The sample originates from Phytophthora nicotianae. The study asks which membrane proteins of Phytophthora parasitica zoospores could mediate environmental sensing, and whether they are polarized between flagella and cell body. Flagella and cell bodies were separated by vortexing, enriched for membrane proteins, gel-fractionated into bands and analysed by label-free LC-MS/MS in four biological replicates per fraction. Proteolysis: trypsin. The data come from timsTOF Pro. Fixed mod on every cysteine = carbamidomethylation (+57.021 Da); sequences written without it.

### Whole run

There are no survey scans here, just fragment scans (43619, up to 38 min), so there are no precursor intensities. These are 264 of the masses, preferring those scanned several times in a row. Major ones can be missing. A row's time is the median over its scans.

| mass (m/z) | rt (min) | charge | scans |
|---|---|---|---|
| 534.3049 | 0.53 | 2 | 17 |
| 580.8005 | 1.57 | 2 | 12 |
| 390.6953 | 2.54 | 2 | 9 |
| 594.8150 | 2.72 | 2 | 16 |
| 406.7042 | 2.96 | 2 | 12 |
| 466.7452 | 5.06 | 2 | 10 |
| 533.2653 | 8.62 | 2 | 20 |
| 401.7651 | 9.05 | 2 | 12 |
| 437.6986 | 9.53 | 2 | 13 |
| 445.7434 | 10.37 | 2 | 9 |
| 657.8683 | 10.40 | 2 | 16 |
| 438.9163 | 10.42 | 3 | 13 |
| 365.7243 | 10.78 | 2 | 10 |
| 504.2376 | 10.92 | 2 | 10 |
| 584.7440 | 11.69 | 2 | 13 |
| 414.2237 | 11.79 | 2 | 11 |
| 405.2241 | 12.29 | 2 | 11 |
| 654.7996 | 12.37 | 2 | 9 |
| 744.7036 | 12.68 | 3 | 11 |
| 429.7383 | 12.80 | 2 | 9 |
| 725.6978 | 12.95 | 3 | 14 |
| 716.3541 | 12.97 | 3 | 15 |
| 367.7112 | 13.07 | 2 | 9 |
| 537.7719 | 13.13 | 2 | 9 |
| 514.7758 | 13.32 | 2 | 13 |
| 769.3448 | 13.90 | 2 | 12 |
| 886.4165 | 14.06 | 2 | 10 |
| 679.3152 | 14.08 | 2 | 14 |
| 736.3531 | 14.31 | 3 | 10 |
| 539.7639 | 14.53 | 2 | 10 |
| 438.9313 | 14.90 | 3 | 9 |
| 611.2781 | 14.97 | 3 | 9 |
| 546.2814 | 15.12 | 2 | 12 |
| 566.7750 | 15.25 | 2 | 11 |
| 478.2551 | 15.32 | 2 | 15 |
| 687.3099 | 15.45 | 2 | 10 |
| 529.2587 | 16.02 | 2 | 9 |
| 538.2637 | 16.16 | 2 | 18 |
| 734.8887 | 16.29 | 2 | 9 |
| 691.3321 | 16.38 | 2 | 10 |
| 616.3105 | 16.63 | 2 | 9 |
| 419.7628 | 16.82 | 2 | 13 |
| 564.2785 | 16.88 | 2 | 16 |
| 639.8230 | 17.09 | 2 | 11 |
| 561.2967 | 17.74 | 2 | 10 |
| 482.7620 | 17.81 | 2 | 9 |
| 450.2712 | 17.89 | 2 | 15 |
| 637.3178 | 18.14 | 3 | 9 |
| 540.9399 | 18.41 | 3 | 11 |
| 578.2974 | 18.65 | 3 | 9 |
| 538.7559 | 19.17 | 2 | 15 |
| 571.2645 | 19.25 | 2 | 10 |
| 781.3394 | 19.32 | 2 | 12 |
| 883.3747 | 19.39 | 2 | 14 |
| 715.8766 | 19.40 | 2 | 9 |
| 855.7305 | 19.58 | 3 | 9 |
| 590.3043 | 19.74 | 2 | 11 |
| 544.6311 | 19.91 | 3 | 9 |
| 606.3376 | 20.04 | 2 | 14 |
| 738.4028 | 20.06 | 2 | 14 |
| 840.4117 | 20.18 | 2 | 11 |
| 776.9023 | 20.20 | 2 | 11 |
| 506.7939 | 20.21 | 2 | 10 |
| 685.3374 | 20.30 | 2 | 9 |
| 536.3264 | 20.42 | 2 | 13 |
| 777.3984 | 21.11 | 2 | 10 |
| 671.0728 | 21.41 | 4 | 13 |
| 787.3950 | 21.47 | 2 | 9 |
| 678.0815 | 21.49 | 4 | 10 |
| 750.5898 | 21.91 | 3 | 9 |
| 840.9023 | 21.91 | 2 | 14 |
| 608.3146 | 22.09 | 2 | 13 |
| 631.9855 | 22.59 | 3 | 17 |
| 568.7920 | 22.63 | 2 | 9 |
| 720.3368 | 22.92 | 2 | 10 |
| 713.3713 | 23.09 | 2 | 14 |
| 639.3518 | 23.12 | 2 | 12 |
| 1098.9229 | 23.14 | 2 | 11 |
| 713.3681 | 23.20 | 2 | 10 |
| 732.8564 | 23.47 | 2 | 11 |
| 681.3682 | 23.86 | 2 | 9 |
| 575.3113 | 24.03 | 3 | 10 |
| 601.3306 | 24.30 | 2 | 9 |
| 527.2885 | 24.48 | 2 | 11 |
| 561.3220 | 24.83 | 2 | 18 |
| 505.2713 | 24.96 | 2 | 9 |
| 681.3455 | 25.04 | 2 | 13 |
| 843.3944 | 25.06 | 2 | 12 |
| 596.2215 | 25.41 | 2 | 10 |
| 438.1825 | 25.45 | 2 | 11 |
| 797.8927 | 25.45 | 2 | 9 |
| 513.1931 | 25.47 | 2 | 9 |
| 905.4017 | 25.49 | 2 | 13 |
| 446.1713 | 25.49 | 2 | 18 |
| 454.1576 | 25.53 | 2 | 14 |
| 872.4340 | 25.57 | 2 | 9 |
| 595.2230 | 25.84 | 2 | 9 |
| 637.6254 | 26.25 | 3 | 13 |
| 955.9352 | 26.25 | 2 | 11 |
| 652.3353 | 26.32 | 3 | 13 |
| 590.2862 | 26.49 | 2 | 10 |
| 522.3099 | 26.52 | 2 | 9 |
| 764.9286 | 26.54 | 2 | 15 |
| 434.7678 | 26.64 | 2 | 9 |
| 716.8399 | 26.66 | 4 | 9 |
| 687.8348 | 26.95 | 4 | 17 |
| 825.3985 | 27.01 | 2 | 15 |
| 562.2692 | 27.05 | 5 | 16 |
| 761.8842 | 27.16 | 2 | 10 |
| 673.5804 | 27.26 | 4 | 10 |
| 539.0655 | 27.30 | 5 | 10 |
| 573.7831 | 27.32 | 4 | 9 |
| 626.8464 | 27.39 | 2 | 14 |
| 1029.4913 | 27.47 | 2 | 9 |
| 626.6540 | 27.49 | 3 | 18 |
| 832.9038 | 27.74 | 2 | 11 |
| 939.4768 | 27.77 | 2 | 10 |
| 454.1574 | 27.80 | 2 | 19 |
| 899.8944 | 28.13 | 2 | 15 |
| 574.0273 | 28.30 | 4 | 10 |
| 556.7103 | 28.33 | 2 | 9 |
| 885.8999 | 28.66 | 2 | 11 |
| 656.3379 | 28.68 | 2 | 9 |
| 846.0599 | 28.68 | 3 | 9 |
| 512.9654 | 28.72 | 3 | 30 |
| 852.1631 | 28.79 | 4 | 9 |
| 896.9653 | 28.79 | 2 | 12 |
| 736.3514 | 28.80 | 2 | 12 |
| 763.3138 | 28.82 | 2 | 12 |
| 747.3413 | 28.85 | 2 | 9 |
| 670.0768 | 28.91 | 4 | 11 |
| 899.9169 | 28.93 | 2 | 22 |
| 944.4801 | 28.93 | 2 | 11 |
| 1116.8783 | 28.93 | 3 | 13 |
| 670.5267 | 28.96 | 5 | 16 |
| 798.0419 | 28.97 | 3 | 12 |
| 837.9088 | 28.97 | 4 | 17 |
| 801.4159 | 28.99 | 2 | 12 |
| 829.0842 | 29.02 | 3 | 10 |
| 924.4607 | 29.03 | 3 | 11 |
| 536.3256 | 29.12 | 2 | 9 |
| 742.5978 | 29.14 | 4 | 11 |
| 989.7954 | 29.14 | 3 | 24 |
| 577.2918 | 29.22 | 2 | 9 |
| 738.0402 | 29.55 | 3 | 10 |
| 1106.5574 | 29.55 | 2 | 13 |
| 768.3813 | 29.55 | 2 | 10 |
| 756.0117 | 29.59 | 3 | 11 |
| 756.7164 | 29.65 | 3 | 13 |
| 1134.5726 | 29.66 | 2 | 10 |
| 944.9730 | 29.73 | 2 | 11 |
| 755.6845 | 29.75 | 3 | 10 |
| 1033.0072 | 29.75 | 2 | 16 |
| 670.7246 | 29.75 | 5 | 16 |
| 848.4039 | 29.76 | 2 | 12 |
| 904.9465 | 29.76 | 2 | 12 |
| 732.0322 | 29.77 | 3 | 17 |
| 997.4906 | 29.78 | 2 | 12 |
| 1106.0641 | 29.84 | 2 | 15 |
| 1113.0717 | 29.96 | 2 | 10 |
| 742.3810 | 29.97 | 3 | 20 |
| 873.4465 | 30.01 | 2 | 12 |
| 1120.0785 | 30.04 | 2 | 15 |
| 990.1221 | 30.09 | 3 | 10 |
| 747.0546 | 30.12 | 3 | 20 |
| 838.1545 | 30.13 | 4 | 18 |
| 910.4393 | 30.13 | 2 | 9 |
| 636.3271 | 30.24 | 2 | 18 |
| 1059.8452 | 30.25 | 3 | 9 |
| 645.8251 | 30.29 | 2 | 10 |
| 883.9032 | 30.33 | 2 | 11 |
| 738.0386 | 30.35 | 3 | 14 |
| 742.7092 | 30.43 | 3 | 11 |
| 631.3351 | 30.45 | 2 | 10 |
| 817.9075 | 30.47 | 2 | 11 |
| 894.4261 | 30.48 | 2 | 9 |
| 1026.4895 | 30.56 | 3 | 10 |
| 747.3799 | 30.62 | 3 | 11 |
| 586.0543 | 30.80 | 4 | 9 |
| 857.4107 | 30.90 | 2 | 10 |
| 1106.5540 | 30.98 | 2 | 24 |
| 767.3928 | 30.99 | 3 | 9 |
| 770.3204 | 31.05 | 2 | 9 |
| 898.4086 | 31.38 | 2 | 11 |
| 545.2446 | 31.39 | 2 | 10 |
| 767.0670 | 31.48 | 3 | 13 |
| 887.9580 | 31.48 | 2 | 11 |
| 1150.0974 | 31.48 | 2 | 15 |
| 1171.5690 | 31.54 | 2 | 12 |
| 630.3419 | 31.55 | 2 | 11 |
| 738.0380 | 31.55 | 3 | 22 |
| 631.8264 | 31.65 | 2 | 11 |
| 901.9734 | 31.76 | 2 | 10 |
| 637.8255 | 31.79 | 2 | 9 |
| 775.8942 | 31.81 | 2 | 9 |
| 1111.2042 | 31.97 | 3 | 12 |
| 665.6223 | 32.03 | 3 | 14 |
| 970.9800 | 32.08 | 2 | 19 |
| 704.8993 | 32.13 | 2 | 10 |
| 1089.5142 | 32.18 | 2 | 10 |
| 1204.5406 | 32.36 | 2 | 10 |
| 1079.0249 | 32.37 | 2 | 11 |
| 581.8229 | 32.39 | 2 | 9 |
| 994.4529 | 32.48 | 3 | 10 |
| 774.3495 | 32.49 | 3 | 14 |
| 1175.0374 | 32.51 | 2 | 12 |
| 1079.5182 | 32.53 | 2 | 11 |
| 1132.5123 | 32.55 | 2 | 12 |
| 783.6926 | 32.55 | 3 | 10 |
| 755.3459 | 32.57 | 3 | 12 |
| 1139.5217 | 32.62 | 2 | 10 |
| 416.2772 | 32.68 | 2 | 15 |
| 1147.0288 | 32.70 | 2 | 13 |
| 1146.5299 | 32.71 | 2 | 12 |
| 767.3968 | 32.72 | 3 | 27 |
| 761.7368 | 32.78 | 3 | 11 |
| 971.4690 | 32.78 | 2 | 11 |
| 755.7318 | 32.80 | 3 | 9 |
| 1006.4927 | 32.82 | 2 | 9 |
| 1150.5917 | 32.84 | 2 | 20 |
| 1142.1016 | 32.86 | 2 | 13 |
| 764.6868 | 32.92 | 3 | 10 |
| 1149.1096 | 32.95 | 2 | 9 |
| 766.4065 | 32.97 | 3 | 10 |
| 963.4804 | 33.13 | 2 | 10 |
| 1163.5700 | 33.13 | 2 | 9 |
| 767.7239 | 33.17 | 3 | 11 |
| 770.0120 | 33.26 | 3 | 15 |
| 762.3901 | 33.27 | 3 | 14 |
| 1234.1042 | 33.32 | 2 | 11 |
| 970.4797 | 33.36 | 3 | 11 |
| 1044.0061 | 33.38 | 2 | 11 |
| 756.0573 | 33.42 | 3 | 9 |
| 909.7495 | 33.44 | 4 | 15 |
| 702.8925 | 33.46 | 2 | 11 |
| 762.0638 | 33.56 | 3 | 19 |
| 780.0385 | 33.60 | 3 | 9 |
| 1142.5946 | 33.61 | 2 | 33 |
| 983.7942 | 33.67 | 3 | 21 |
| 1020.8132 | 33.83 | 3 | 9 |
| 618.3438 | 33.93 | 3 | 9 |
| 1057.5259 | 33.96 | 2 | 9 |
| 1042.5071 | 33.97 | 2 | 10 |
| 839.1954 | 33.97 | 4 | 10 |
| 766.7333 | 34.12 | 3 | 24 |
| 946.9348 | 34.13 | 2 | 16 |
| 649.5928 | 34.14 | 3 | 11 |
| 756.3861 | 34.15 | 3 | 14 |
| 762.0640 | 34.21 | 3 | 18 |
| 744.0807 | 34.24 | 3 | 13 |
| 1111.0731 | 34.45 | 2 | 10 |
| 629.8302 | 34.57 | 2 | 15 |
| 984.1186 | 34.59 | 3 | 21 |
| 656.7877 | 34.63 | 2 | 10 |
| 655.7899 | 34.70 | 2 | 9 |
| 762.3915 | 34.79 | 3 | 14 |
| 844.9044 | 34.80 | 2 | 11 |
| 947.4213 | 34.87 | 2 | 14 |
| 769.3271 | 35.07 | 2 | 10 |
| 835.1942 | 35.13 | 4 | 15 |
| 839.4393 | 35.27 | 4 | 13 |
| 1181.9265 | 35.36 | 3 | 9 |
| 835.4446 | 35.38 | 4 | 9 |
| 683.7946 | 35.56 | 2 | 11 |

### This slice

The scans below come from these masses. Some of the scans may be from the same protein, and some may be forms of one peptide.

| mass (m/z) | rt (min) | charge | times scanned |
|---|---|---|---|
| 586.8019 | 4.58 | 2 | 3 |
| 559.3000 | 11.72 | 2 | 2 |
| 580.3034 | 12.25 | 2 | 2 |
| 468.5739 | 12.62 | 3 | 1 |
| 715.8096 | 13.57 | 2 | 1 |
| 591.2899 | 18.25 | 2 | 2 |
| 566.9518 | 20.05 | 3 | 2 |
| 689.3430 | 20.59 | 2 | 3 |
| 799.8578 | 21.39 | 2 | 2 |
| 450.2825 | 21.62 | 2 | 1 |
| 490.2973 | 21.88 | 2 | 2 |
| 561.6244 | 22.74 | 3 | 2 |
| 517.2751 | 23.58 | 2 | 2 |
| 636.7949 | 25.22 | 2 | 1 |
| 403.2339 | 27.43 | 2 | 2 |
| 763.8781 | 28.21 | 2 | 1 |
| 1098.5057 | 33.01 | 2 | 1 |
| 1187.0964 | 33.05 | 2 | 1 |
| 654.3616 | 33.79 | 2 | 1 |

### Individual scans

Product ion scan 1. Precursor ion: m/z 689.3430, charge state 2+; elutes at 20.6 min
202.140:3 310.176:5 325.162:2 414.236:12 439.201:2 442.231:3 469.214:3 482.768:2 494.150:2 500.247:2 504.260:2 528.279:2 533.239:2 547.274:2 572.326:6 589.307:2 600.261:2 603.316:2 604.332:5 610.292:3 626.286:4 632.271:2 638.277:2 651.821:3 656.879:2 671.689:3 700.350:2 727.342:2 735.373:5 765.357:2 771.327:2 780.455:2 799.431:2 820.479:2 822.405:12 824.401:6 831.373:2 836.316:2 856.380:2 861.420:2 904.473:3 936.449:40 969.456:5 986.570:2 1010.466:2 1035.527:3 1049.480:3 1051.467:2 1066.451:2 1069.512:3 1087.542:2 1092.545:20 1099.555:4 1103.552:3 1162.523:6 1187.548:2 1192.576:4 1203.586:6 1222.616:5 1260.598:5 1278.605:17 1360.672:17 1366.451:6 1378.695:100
Top candidate: VGEGVNSYYVYK 0.99
Source protein: Sorting nexin-2 (AM587_10012936, W2LJE6)
Peak assignments:
y2: 310.176
a5: 414.236
b5: 442.231
b7-NH3: 626.286
y5: 735.373
y6: 822.405
y7: 936.449
y8: 1035.527
b10-NH3: 1051.467
y9: 1092.545
y11-H2O: 1260.598
y11: 1278.605

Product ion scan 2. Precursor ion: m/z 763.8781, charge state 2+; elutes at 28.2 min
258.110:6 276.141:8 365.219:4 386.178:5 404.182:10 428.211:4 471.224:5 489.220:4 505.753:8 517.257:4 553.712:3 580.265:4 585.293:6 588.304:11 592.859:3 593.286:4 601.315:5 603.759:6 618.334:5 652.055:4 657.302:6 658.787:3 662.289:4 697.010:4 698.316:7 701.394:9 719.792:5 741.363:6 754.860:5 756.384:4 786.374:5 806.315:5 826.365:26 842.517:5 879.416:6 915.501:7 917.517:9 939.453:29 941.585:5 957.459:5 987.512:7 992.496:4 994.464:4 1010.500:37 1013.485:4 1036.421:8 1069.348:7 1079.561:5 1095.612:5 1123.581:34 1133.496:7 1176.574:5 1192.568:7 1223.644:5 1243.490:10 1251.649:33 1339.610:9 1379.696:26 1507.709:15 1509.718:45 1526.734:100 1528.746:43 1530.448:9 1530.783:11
Top candidate: MIHNAMQLALQQE 0.99
Source protein: Uncharacterized protein (AM587_10004342, W2NE19)
Peak assignments:
y2-H2O: 258.110
y3: 404.182
b9^2+: 505.753
y4: 517.257
y5: 588.304
b6: 698.316
y6: 701.394
parent-H2O^2+: 754.860
b7: 826.365
b8: 939.453
b9-H2O: 992.496
b9: 1010.500
b10: 1123.581
a11: 1223.644
b11: 1251.649
b12: 1379.696

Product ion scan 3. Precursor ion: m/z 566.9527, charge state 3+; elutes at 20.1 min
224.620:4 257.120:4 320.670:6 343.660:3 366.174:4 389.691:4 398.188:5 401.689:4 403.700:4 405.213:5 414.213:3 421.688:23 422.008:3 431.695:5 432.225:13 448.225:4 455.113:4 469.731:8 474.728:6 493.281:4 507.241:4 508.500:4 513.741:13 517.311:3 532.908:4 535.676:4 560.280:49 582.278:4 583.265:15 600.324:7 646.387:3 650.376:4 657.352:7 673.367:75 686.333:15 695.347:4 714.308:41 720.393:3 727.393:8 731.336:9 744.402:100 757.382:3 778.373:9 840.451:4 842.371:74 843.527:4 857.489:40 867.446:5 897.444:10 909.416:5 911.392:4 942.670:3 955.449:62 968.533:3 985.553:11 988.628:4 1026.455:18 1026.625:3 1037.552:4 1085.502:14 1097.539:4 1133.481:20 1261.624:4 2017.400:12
Top candidate: M[Oxidation]IHNAMQLALQQER 0.99
Source protein: Uncharacterized protein (AM587_10004342, W2NE19)
Peak assignments:
b3: 398.188
y3-H2O: 414.213
b7^2+: 421.688
y3: 432.225
y8^2+: 493.281
b9^2+: 513.741
y4: 560.280
b5: 583.265
y5: 673.367
b6: 714.308
y6: 744.402
b7-CH4SO: 778.373
y7-NH3: 840.451
b7: 842.371
y7: 857.489
b8: 955.449
y8-NH3: 968.533
y8: 985.553

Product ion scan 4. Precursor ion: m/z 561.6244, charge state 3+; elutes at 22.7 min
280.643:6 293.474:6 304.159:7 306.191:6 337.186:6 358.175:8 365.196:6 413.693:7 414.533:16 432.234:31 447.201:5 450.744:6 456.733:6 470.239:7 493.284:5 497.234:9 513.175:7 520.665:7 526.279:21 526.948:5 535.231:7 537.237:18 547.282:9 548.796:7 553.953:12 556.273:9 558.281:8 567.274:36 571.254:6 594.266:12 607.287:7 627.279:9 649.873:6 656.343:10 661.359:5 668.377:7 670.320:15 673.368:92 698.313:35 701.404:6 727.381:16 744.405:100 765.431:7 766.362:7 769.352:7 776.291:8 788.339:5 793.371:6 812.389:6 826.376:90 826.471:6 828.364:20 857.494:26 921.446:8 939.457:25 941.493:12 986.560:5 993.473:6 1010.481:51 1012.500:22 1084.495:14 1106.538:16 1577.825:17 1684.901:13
Against scan 3, this peptide measures about 15.98 Da lighter. The peaks in common include scan 3's y5, y6, y7 and y8^2+. Shifted by that mass, divided by the ion's charge: scan 3's b5 to 567.274, b6 to 698.313, b7 to 826.376, b7^2+ to 413.693, b8 to 939.457.
Top candidate: MIHNAMQLALQQER 0.99
Source protein: Uncharacterized protein (AM587_10004342, W2NE19)
Peak assignments:
y4^2+: 280.643
y2: 304.159
y5^2+: 337.186
internal IHN: 365.196
b7^2+: 413.693
b8^2+: 470.239
y8^2+: 493.284
b9-NH3^2+: 497.234
b5: 567.274
y5-NH3: 656.343
a6: 670.320
y5: 673.368
b6: 698.313
y6-NH3: 727.381
y6: 744.405
b7: 826.376
y7: 857.494
b8-H2O: 921.446
b8: 939.457
b9-NH3: 993.473
b9: 1010.481
b10-NH3: 1106.538

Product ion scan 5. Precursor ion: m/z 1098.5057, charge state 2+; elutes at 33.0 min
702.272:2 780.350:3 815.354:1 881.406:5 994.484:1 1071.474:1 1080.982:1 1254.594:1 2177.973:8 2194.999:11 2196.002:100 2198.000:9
Top candidate: GNEDSAQLQQMLTSCMINR 0.90
Source protein: Uncharacterized protein (AM587_10004342, W2NE19)
Peak assignments:
b7: 702.272
y6: 780.350
b8: 815.354
y7: 881.406
y8: 994.484
b10: 1071.474
parent: 2196.002

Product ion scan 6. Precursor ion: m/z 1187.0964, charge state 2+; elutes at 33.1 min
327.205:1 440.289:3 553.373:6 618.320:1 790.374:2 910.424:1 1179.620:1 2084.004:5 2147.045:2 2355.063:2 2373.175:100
Top candidate: VQVIIPSCSEEIDIGDGATDVR 0.60
Source protein: Uncharacterized protein (AM587_10017511, A0A0W8C8N7), if the peptide is right
Peak assignments:
b3: 327.205
b4: 440.289
b5: 553.373
y6: 618.320
y8: 790.374
parent: 2373.175

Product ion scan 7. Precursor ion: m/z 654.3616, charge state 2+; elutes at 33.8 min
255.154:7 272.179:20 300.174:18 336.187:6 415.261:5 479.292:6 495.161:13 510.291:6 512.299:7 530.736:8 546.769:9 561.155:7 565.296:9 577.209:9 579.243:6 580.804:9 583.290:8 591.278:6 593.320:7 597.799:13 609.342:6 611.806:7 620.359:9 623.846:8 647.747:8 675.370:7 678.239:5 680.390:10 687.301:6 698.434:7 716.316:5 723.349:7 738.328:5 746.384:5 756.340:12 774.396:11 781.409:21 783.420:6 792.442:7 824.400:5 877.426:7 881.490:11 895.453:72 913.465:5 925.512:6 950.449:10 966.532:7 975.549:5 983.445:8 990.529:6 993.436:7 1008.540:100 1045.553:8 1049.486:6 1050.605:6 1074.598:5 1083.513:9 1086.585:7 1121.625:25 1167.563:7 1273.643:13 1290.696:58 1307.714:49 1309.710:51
Top candidate: unassigned

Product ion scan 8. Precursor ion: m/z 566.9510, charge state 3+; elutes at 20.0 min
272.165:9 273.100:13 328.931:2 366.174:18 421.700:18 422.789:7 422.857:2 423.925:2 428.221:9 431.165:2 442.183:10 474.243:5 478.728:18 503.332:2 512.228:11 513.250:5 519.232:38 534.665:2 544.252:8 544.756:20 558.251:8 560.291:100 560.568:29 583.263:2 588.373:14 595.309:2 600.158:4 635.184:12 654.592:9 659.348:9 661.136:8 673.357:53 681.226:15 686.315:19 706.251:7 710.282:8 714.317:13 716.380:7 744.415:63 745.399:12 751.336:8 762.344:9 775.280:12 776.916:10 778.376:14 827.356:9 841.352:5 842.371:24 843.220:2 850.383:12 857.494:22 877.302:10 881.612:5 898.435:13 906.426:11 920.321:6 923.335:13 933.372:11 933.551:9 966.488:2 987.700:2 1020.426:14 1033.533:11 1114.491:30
Same precursor as scan 3 and at about the same time. Recurring here: scan 3's b5, b6, b7, y5 and y7.
Top candidate: M[Oxidation]IHNAMQLALQQER 0.90
Source protein: Uncharacterized protein (AM587_10004342, W2NE19)
Peak assignments:
b4: 512.228
b5: 583.263
y5: 673.357
a6: 686.315
b6: 714.317
b7: 842.371
y7: 857.494

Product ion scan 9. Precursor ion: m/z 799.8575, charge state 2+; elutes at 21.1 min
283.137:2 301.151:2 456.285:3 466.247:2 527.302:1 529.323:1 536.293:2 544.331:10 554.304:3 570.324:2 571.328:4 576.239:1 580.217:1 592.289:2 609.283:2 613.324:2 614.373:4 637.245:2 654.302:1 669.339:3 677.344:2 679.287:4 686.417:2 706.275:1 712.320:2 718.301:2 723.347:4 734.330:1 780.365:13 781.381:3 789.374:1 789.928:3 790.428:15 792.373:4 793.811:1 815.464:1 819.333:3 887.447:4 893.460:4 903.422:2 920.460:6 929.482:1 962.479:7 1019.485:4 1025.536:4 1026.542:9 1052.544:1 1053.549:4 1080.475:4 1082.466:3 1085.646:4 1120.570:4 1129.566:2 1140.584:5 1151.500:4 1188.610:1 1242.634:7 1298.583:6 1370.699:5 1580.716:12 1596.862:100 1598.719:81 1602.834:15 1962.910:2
Top candidate: NSVFACQLGTDSDGK 0.85
Source protein: SMP-30/Gluconolactonase/LRE-like region domain-containing protein (AM587_10015156, A0A0W8BFX4)
Peak assignments:
b3-H2O: 283.137
b3: 301.151
b6: 679.287
y14-NH3^2+: 734.330
y8: 792.373
y11: 1151.500
parent: 1598.719

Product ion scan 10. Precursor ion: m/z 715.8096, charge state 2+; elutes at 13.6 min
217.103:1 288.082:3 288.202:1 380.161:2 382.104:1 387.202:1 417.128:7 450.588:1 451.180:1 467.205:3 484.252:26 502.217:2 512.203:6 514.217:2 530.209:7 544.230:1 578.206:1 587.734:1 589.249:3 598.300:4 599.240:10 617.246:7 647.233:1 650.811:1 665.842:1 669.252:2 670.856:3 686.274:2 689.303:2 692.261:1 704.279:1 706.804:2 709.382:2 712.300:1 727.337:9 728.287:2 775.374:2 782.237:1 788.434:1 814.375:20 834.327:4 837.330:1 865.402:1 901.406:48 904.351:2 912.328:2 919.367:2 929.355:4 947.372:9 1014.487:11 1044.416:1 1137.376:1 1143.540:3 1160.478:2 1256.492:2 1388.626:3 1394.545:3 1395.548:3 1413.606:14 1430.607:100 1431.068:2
Top candidate: N[Deamidated]GDELSSENPPDR 0.98
Source protein: Uncharacterized protein (AM587_10017511, A0A0W8C8N7)
Peak assignments:
b3: 288.082
y3: 387.202
b4: 417.128
y4: 484.252
a5: 502.217
b5-H2O: 512.203
b5: 530.209
a6: 589.249
y5: 598.300
b6-H2O: 599.240
b6: 617.246
b7-H2O: 686.274
b7: 704.279
parent-H2O^2+: 706.804
y6: 727.337
y7: 814.375
y8: 901.406
a9: 919.367
b9-H2O: 929.355
b9: 947.372
y9: 1014.487
b10: 1044.416
y10: 1143.540
b12: 1256.492
parent: 1430.607

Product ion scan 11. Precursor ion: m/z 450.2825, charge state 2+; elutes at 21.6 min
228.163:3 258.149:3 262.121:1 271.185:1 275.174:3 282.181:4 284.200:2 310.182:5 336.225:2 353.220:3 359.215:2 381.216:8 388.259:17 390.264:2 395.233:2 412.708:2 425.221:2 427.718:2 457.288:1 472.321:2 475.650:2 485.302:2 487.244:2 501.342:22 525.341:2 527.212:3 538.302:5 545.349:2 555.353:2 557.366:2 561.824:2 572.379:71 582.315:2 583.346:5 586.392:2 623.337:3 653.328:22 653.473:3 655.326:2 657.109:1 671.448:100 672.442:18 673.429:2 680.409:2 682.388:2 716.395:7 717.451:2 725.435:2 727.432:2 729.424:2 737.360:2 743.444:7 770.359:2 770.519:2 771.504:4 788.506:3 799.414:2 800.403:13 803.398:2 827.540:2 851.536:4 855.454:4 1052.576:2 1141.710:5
Top candidate: EVVALLQK 0.99
Source protein: DJ-1/PfpI domain-containing protein (L914_14077, W2MWI6)
Peak assignments:
y2-NH3: 258.149
y2: 275.174
internal VAL: 284.200
b3-H2O: 310.182
y6^2+: 336.225
b4-H2O: 381.216
y3: 388.259
y4: 501.342
y5-NH3: 555.353
y5: 572.379
y6: 671.448
y7: 770.519

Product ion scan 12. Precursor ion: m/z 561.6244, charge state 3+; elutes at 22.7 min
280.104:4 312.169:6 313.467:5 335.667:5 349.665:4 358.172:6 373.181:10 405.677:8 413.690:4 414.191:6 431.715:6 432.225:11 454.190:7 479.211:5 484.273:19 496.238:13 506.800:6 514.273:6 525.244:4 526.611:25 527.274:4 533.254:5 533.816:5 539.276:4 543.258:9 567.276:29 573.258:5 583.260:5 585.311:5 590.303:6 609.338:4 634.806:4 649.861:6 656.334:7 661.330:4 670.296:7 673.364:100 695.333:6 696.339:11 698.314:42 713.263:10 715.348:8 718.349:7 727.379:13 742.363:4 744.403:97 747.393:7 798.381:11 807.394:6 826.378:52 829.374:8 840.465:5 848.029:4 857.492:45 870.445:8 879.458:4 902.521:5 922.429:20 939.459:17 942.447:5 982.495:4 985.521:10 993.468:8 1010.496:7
Same precursor as scan 4 and at about the same time. Recurring here: scan 4's b6, b7, b7^2+, b8, b9, y5, y6 and y7.
Top candidate: MIHNAMQLALQQER 0.99
Source protein: Uncharacterized protein (AM587_10004342, W2NE19)
Peak assignments:
b6^2+: 349.665
b7^2+: 413.690
y3: 432.225
internal HNAM: 454.190
b4-NH3: 479.211
y8-H2O^2+: 484.273
b4: 496.238
a5: 539.276
y4-NH3: 543.258
b5: 567.276
y10-H2O^2+: 585.311
y5-NH3: 656.334
y5: 673.364
b6: 698.314
y6-NH3: 727.379
y6: 744.403
a7: 798.381
b7: 826.378
y7-NH3: 840.465
y7: 857.492
b8-NH3: 922.429
b8: 939.459
b9-NH3: 993.468
b9: 1010.496

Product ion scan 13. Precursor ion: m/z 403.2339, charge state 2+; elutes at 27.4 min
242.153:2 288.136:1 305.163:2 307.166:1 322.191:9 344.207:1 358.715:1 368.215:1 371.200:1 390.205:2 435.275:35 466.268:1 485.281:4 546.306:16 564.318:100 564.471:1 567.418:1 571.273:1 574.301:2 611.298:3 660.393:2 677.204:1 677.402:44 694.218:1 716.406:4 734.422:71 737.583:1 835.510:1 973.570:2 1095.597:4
Top candidate: AGELLFR 0.45 / AGLERFL 0.20
Another sequence also explains some of the peaks.
Peak assignments (first sequence):
y2-NH3: 305.163
y2: 322.191
y6-H2O^2+: 358.715
y3: 435.275
b5-H2O: 466.268
y5: 677.402
y6-H2O: 716.406
y6: 734.422

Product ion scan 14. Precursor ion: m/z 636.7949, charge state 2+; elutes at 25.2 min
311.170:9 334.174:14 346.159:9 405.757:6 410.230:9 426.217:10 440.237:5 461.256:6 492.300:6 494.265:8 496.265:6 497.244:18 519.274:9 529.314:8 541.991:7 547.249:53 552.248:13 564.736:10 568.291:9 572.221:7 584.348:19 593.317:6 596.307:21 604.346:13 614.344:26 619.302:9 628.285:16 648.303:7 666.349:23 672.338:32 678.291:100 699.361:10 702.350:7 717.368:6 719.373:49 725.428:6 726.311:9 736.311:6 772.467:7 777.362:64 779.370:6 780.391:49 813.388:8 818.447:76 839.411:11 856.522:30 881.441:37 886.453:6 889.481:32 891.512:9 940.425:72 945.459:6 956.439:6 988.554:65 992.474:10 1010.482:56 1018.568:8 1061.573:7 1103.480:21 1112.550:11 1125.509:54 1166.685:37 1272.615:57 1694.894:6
Top candidate: FDETNFIDGSK 0.99
Source protein: RxLR effector protein (L915_10158, W2GRP6)
Peak assignments:
y5: 519.274
parent-NH3^2+: 628.285
y6: 666.349
y7: 780.391
y8: 881.441
y9-H2O: 992.474
y9: 1010.482
y10: 1125.509

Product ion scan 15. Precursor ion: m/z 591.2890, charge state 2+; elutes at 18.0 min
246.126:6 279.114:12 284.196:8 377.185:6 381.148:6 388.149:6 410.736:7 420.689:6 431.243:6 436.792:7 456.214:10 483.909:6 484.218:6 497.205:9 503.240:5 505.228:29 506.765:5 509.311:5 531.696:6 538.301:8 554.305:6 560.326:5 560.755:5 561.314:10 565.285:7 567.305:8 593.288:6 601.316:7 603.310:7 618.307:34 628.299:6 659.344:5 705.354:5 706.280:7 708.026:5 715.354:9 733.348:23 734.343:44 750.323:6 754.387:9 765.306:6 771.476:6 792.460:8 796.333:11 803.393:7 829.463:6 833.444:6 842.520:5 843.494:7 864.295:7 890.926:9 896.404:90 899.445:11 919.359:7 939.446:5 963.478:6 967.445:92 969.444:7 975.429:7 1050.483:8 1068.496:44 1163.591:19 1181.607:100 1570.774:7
Top candidate: LTAYDIGEDGK 0.99
Source protein: SMP-30/Gluconolactonase/LRE-like region domain-containing protein (AM587_10015156, A0A0W8BFX4)
Peak assignments:
y9^2+: 484.218
y5: 505.228
y6: 618.307
b6-H2O: 659.344
y7: 733.348
y8: 896.404
y9: 967.445
y10-H2O: 1050.483
y10: 1068.496

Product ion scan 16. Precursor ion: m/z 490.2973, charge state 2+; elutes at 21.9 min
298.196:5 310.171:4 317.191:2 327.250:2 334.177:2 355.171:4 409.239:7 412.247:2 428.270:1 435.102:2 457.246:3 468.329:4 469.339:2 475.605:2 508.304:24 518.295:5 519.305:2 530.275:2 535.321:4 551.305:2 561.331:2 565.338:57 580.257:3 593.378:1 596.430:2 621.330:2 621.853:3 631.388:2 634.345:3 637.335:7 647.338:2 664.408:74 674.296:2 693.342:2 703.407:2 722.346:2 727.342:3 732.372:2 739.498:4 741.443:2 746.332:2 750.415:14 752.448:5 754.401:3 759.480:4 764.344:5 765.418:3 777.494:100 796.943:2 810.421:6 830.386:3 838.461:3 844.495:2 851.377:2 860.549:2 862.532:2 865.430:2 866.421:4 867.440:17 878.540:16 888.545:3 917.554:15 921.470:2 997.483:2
Top candidate: not identified

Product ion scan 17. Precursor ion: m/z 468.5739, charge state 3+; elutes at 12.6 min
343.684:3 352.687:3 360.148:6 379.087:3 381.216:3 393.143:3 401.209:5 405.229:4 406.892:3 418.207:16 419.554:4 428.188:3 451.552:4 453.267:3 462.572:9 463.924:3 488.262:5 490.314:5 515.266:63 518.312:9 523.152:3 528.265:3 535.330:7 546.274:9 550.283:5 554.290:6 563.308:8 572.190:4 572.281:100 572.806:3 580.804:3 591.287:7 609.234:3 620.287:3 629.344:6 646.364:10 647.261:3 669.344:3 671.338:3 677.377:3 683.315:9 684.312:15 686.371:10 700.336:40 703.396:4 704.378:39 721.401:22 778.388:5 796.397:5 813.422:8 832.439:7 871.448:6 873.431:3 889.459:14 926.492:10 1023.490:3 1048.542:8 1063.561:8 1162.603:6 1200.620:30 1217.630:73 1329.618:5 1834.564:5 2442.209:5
Top candidate: GEGPHLLQGPENR 0.99
Source protein: Uncharacterized protein (AM587_10017511, A0A0W8C8N7)
Peak assignments:
b7-H2O^2+: 343.684
b7^2+: 352.687
y3: 418.207
parent-H2O^3+: 462.572
y4: 515.266
y5: 572.281
y10^2+: 580.804
b6: 591.287
internal PHLLQG: 646.364
y6-NH3: 683.315
b7-H2O: 686.371
y6: 700.336
b7: 704.378
y7-NH3: 796.397
y7: 813.422
b8: 832.439
b9-H2O: 871.448
b9: 889.459
y8: 926.492
y9: 1063.561
y11-NH3: 1200.620
y11: 1217.630

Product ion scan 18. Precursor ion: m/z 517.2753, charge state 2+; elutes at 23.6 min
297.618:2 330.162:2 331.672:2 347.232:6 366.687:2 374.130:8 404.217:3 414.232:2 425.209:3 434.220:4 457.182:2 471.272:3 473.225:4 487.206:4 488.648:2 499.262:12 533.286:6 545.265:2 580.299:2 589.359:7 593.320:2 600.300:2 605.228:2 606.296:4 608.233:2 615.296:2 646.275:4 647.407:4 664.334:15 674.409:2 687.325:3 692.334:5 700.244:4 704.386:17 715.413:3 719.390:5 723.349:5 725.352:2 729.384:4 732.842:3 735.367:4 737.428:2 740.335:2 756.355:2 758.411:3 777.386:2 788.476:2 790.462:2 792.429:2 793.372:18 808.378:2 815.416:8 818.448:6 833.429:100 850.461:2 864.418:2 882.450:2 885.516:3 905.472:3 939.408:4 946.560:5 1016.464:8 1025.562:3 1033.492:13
Top candidate: SIEDELISK 0.98
Source protein: SEC7 domain-containing protein (L916_18701, W2I2X3)
Peak assignments:
y3: 347.232
internal IEDE: 487.206
y5: 589.359
b6: 687.325
y6: 704.386
y7-H2O: 815.416
y7: 833.429

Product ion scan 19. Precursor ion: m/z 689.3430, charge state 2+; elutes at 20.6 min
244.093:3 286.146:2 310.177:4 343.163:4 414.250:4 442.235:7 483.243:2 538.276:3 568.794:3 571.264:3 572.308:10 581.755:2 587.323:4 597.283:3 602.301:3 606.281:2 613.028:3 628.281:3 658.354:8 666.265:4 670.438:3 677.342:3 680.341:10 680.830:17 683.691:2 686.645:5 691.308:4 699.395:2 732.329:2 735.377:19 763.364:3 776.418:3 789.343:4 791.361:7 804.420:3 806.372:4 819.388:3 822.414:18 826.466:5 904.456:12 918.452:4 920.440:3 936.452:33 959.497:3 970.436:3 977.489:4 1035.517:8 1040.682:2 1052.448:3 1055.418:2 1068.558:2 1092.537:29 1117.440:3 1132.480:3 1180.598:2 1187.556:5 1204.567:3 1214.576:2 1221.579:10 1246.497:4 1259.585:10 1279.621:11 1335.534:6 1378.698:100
The same precursor as scan 1 and at about the same time. Shared peaks include that scan's b5, y2, y5, y6, y7, y8 and y9.
Top candidate: VGEGVNSYYVYK 0.99
Source protein: Sorting nexin-2 (AM587_10012936, W2LJE6)
Peak assignments:
internal GEG: 244.093
b3: 286.146
y2: 310.177
b4: 343.163
b5: 442.235
y4: 572.308
y10-H2O^2+: 602.301
parent-H2O^2+: 680.341
parent-NH3^2+: 680.830
y5: 735.377
b8-NH3: 789.343
b8: 806.372
y6: 822.414
y7-H2O: 918.452
y7: 936.452
y8: 1035.517
y9: 1092.537
y10-NH3: 1204.567
y10: 1221.579

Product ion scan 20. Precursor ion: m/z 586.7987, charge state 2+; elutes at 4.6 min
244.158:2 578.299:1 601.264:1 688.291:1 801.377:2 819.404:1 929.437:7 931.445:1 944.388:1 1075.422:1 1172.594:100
Top candidate: READESLQPK 0.90
Source protein: Uncharacterized protein (AM587_10004342, W2NE19)
Peak assignments:
b5: 601.264
b6: 688.291
b7: 801.377
b8: 929.437
parent: 1172.594

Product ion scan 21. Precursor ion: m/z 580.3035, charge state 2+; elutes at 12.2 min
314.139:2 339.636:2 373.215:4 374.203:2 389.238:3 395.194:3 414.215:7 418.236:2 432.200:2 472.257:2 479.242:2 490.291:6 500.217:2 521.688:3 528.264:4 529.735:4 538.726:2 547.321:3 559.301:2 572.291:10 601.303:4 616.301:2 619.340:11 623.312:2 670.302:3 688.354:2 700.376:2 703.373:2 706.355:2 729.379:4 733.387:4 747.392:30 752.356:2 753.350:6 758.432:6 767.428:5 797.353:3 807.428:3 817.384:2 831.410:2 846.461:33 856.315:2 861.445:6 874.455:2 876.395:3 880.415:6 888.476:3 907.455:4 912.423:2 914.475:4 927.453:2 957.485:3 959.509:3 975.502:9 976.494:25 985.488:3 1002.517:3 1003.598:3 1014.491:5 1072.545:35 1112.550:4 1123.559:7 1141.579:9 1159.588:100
Top candidate: SPEVQETLEK 0.90
Source protein: Mitochondrial import inner membrane translocase subunit TIM22 (L914_13818, W2KQX5)
Peak assignments:
b3: 314.139
y6^2+: 374.203
y3: 389.238
b4-H2O: 395.194
y8-H2O^2+: 479.242
y4: 490.291
y9-NH3^2+: 528.264
y5: 619.340
b6: 670.302
y6-H2O: 729.379
y6: 747.392
b7-H2O: 753.350
y7: 846.461
y8-H2O: 957.485
y8: 975.502
y9: 1072.545
parent: 1159.588

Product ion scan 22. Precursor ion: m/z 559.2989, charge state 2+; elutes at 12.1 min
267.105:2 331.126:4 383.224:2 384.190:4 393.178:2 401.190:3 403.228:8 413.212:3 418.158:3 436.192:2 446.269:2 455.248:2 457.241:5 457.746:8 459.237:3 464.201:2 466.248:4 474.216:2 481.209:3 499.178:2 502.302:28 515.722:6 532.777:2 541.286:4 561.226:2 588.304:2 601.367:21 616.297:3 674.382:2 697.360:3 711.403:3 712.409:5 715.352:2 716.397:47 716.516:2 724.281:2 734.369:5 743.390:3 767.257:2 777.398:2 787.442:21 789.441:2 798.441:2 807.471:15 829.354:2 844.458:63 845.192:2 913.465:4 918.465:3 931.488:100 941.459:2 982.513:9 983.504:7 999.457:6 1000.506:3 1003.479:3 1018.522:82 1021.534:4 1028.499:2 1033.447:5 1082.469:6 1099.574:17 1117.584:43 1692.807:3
Top candidate: VSSGADVVVER 0.99
Source protein: Sorting nexin-2 (AM587_10012936, W2LJE6)
Peak assignments:
internal SGAD: 331.126
b5-H2O: 384.190
y3: 403.228
y9-H2O^2+: 457.241
y9^2+: 466.248
y4: 502.302
a7: 588.304
y5: 601.367
b7: 616.297
b8-H2O: 697.360
y6: 716.397
y7: 787.442
y8: 844.458
y9: 931.488
y10-H2O: 1000.506
y10: 1018.522
parent: 1117.584

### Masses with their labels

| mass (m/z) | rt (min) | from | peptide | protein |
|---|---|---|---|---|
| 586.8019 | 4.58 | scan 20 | READESLQPK | Uncharacterized protein (W2NE19) |
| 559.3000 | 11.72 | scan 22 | VSSGADVVVER | Sorting nexin-2 (W2LJE6) |
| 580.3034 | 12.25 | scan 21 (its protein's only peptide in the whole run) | SPEVQETLEK | Mitochondrial import inner membrane translocase subunit TIM22 (W2KQX5) (rests on one peptide) |
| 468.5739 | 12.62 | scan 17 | GEGPHLLQGPENR | Uncharacterized protein (A0A0W8C8N7) |
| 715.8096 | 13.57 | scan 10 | N[Deamidated]GDELSSENPPDR | Uncharacterized protein (A0A0W8C8N7) |
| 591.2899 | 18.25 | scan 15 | LTAYDIGEDGK | SMP-30/Gluconolactonase/LRE-like region domain-containing protein (A0A0W8BFX4) |
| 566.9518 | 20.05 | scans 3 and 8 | M[Oxidation]IHNAMQLALQQER | Uncharacterized protein (W2NE19) |
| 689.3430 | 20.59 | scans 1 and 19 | VGEGVNSYYVYK | Sorting nexin-2 (W2LJE6) |
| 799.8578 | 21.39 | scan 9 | NSVFACQLGTDSDGK | SMP-30/Gluconolactonase/LRE-like region domain-containing protein (A0A0W8BFX4) |
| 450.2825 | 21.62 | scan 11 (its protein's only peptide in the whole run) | EVVALLQK | DJ-1/PfpI domain-containing protein (W2MWI6) (rests on one peptide) |
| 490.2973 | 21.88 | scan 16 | not assigned | - |
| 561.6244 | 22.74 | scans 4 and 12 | MIHNAMQLALQQER | Uncharacterized protein (W2NE19) |
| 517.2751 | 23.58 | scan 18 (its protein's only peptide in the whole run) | SIEDELISK | SEC7 domain-containing protein (W2I2X3) (rests on one peptide) |
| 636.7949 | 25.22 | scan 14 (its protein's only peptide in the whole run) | FDETNFIDGSK | RxLR effector protein (W2GRP6) (rests on one peptide) |
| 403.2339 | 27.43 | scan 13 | AGELLFR (only a guess) | - |
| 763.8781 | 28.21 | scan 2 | MIHNAMQLALQQE | Uncharacterized protein (W2NE19) |
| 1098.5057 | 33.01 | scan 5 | GNEDSAQLQQMLTSCMINR | Uncharacterized protein (W2NE19) |
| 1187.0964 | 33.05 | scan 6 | VQVIIPSCSEEIDIGDGATDVR (uncertain) | Uncharacterized protein (A0A0W8C8N7), if the peptide is right |
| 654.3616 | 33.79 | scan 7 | not assigned | - |

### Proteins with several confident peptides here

- Scans 1, 19 and 22: 2 peptides of Sorting nexin-2 (AM587_10012936, W2LJE6). These scans cover residues 17-39 of its 450 residues.
- Scans 2, 3, 4, 5, 8, 12 and 20: 4 peptides of Uncharacterized protein (AM587_10004342, W2NE19). These scans cover residues 5-33 and 80-93 of its 106 residues.
- Scans 9 and 15: 2 peptides of SMP-30/Gluconolactonase/LRE-like region domain-containing protein (AM587_10015156, A0A0W8BFX4). These scans cover residues 469-479 and 542-556 of its 609 residues.
- Scans 10 and 17: 2 peptides of Uncharacterized protein (AM587_10017511, A0A0W8C8N7). These scans cover residues 329-341 and 442-454 of its 590 residues. Scan 6 may belong here too.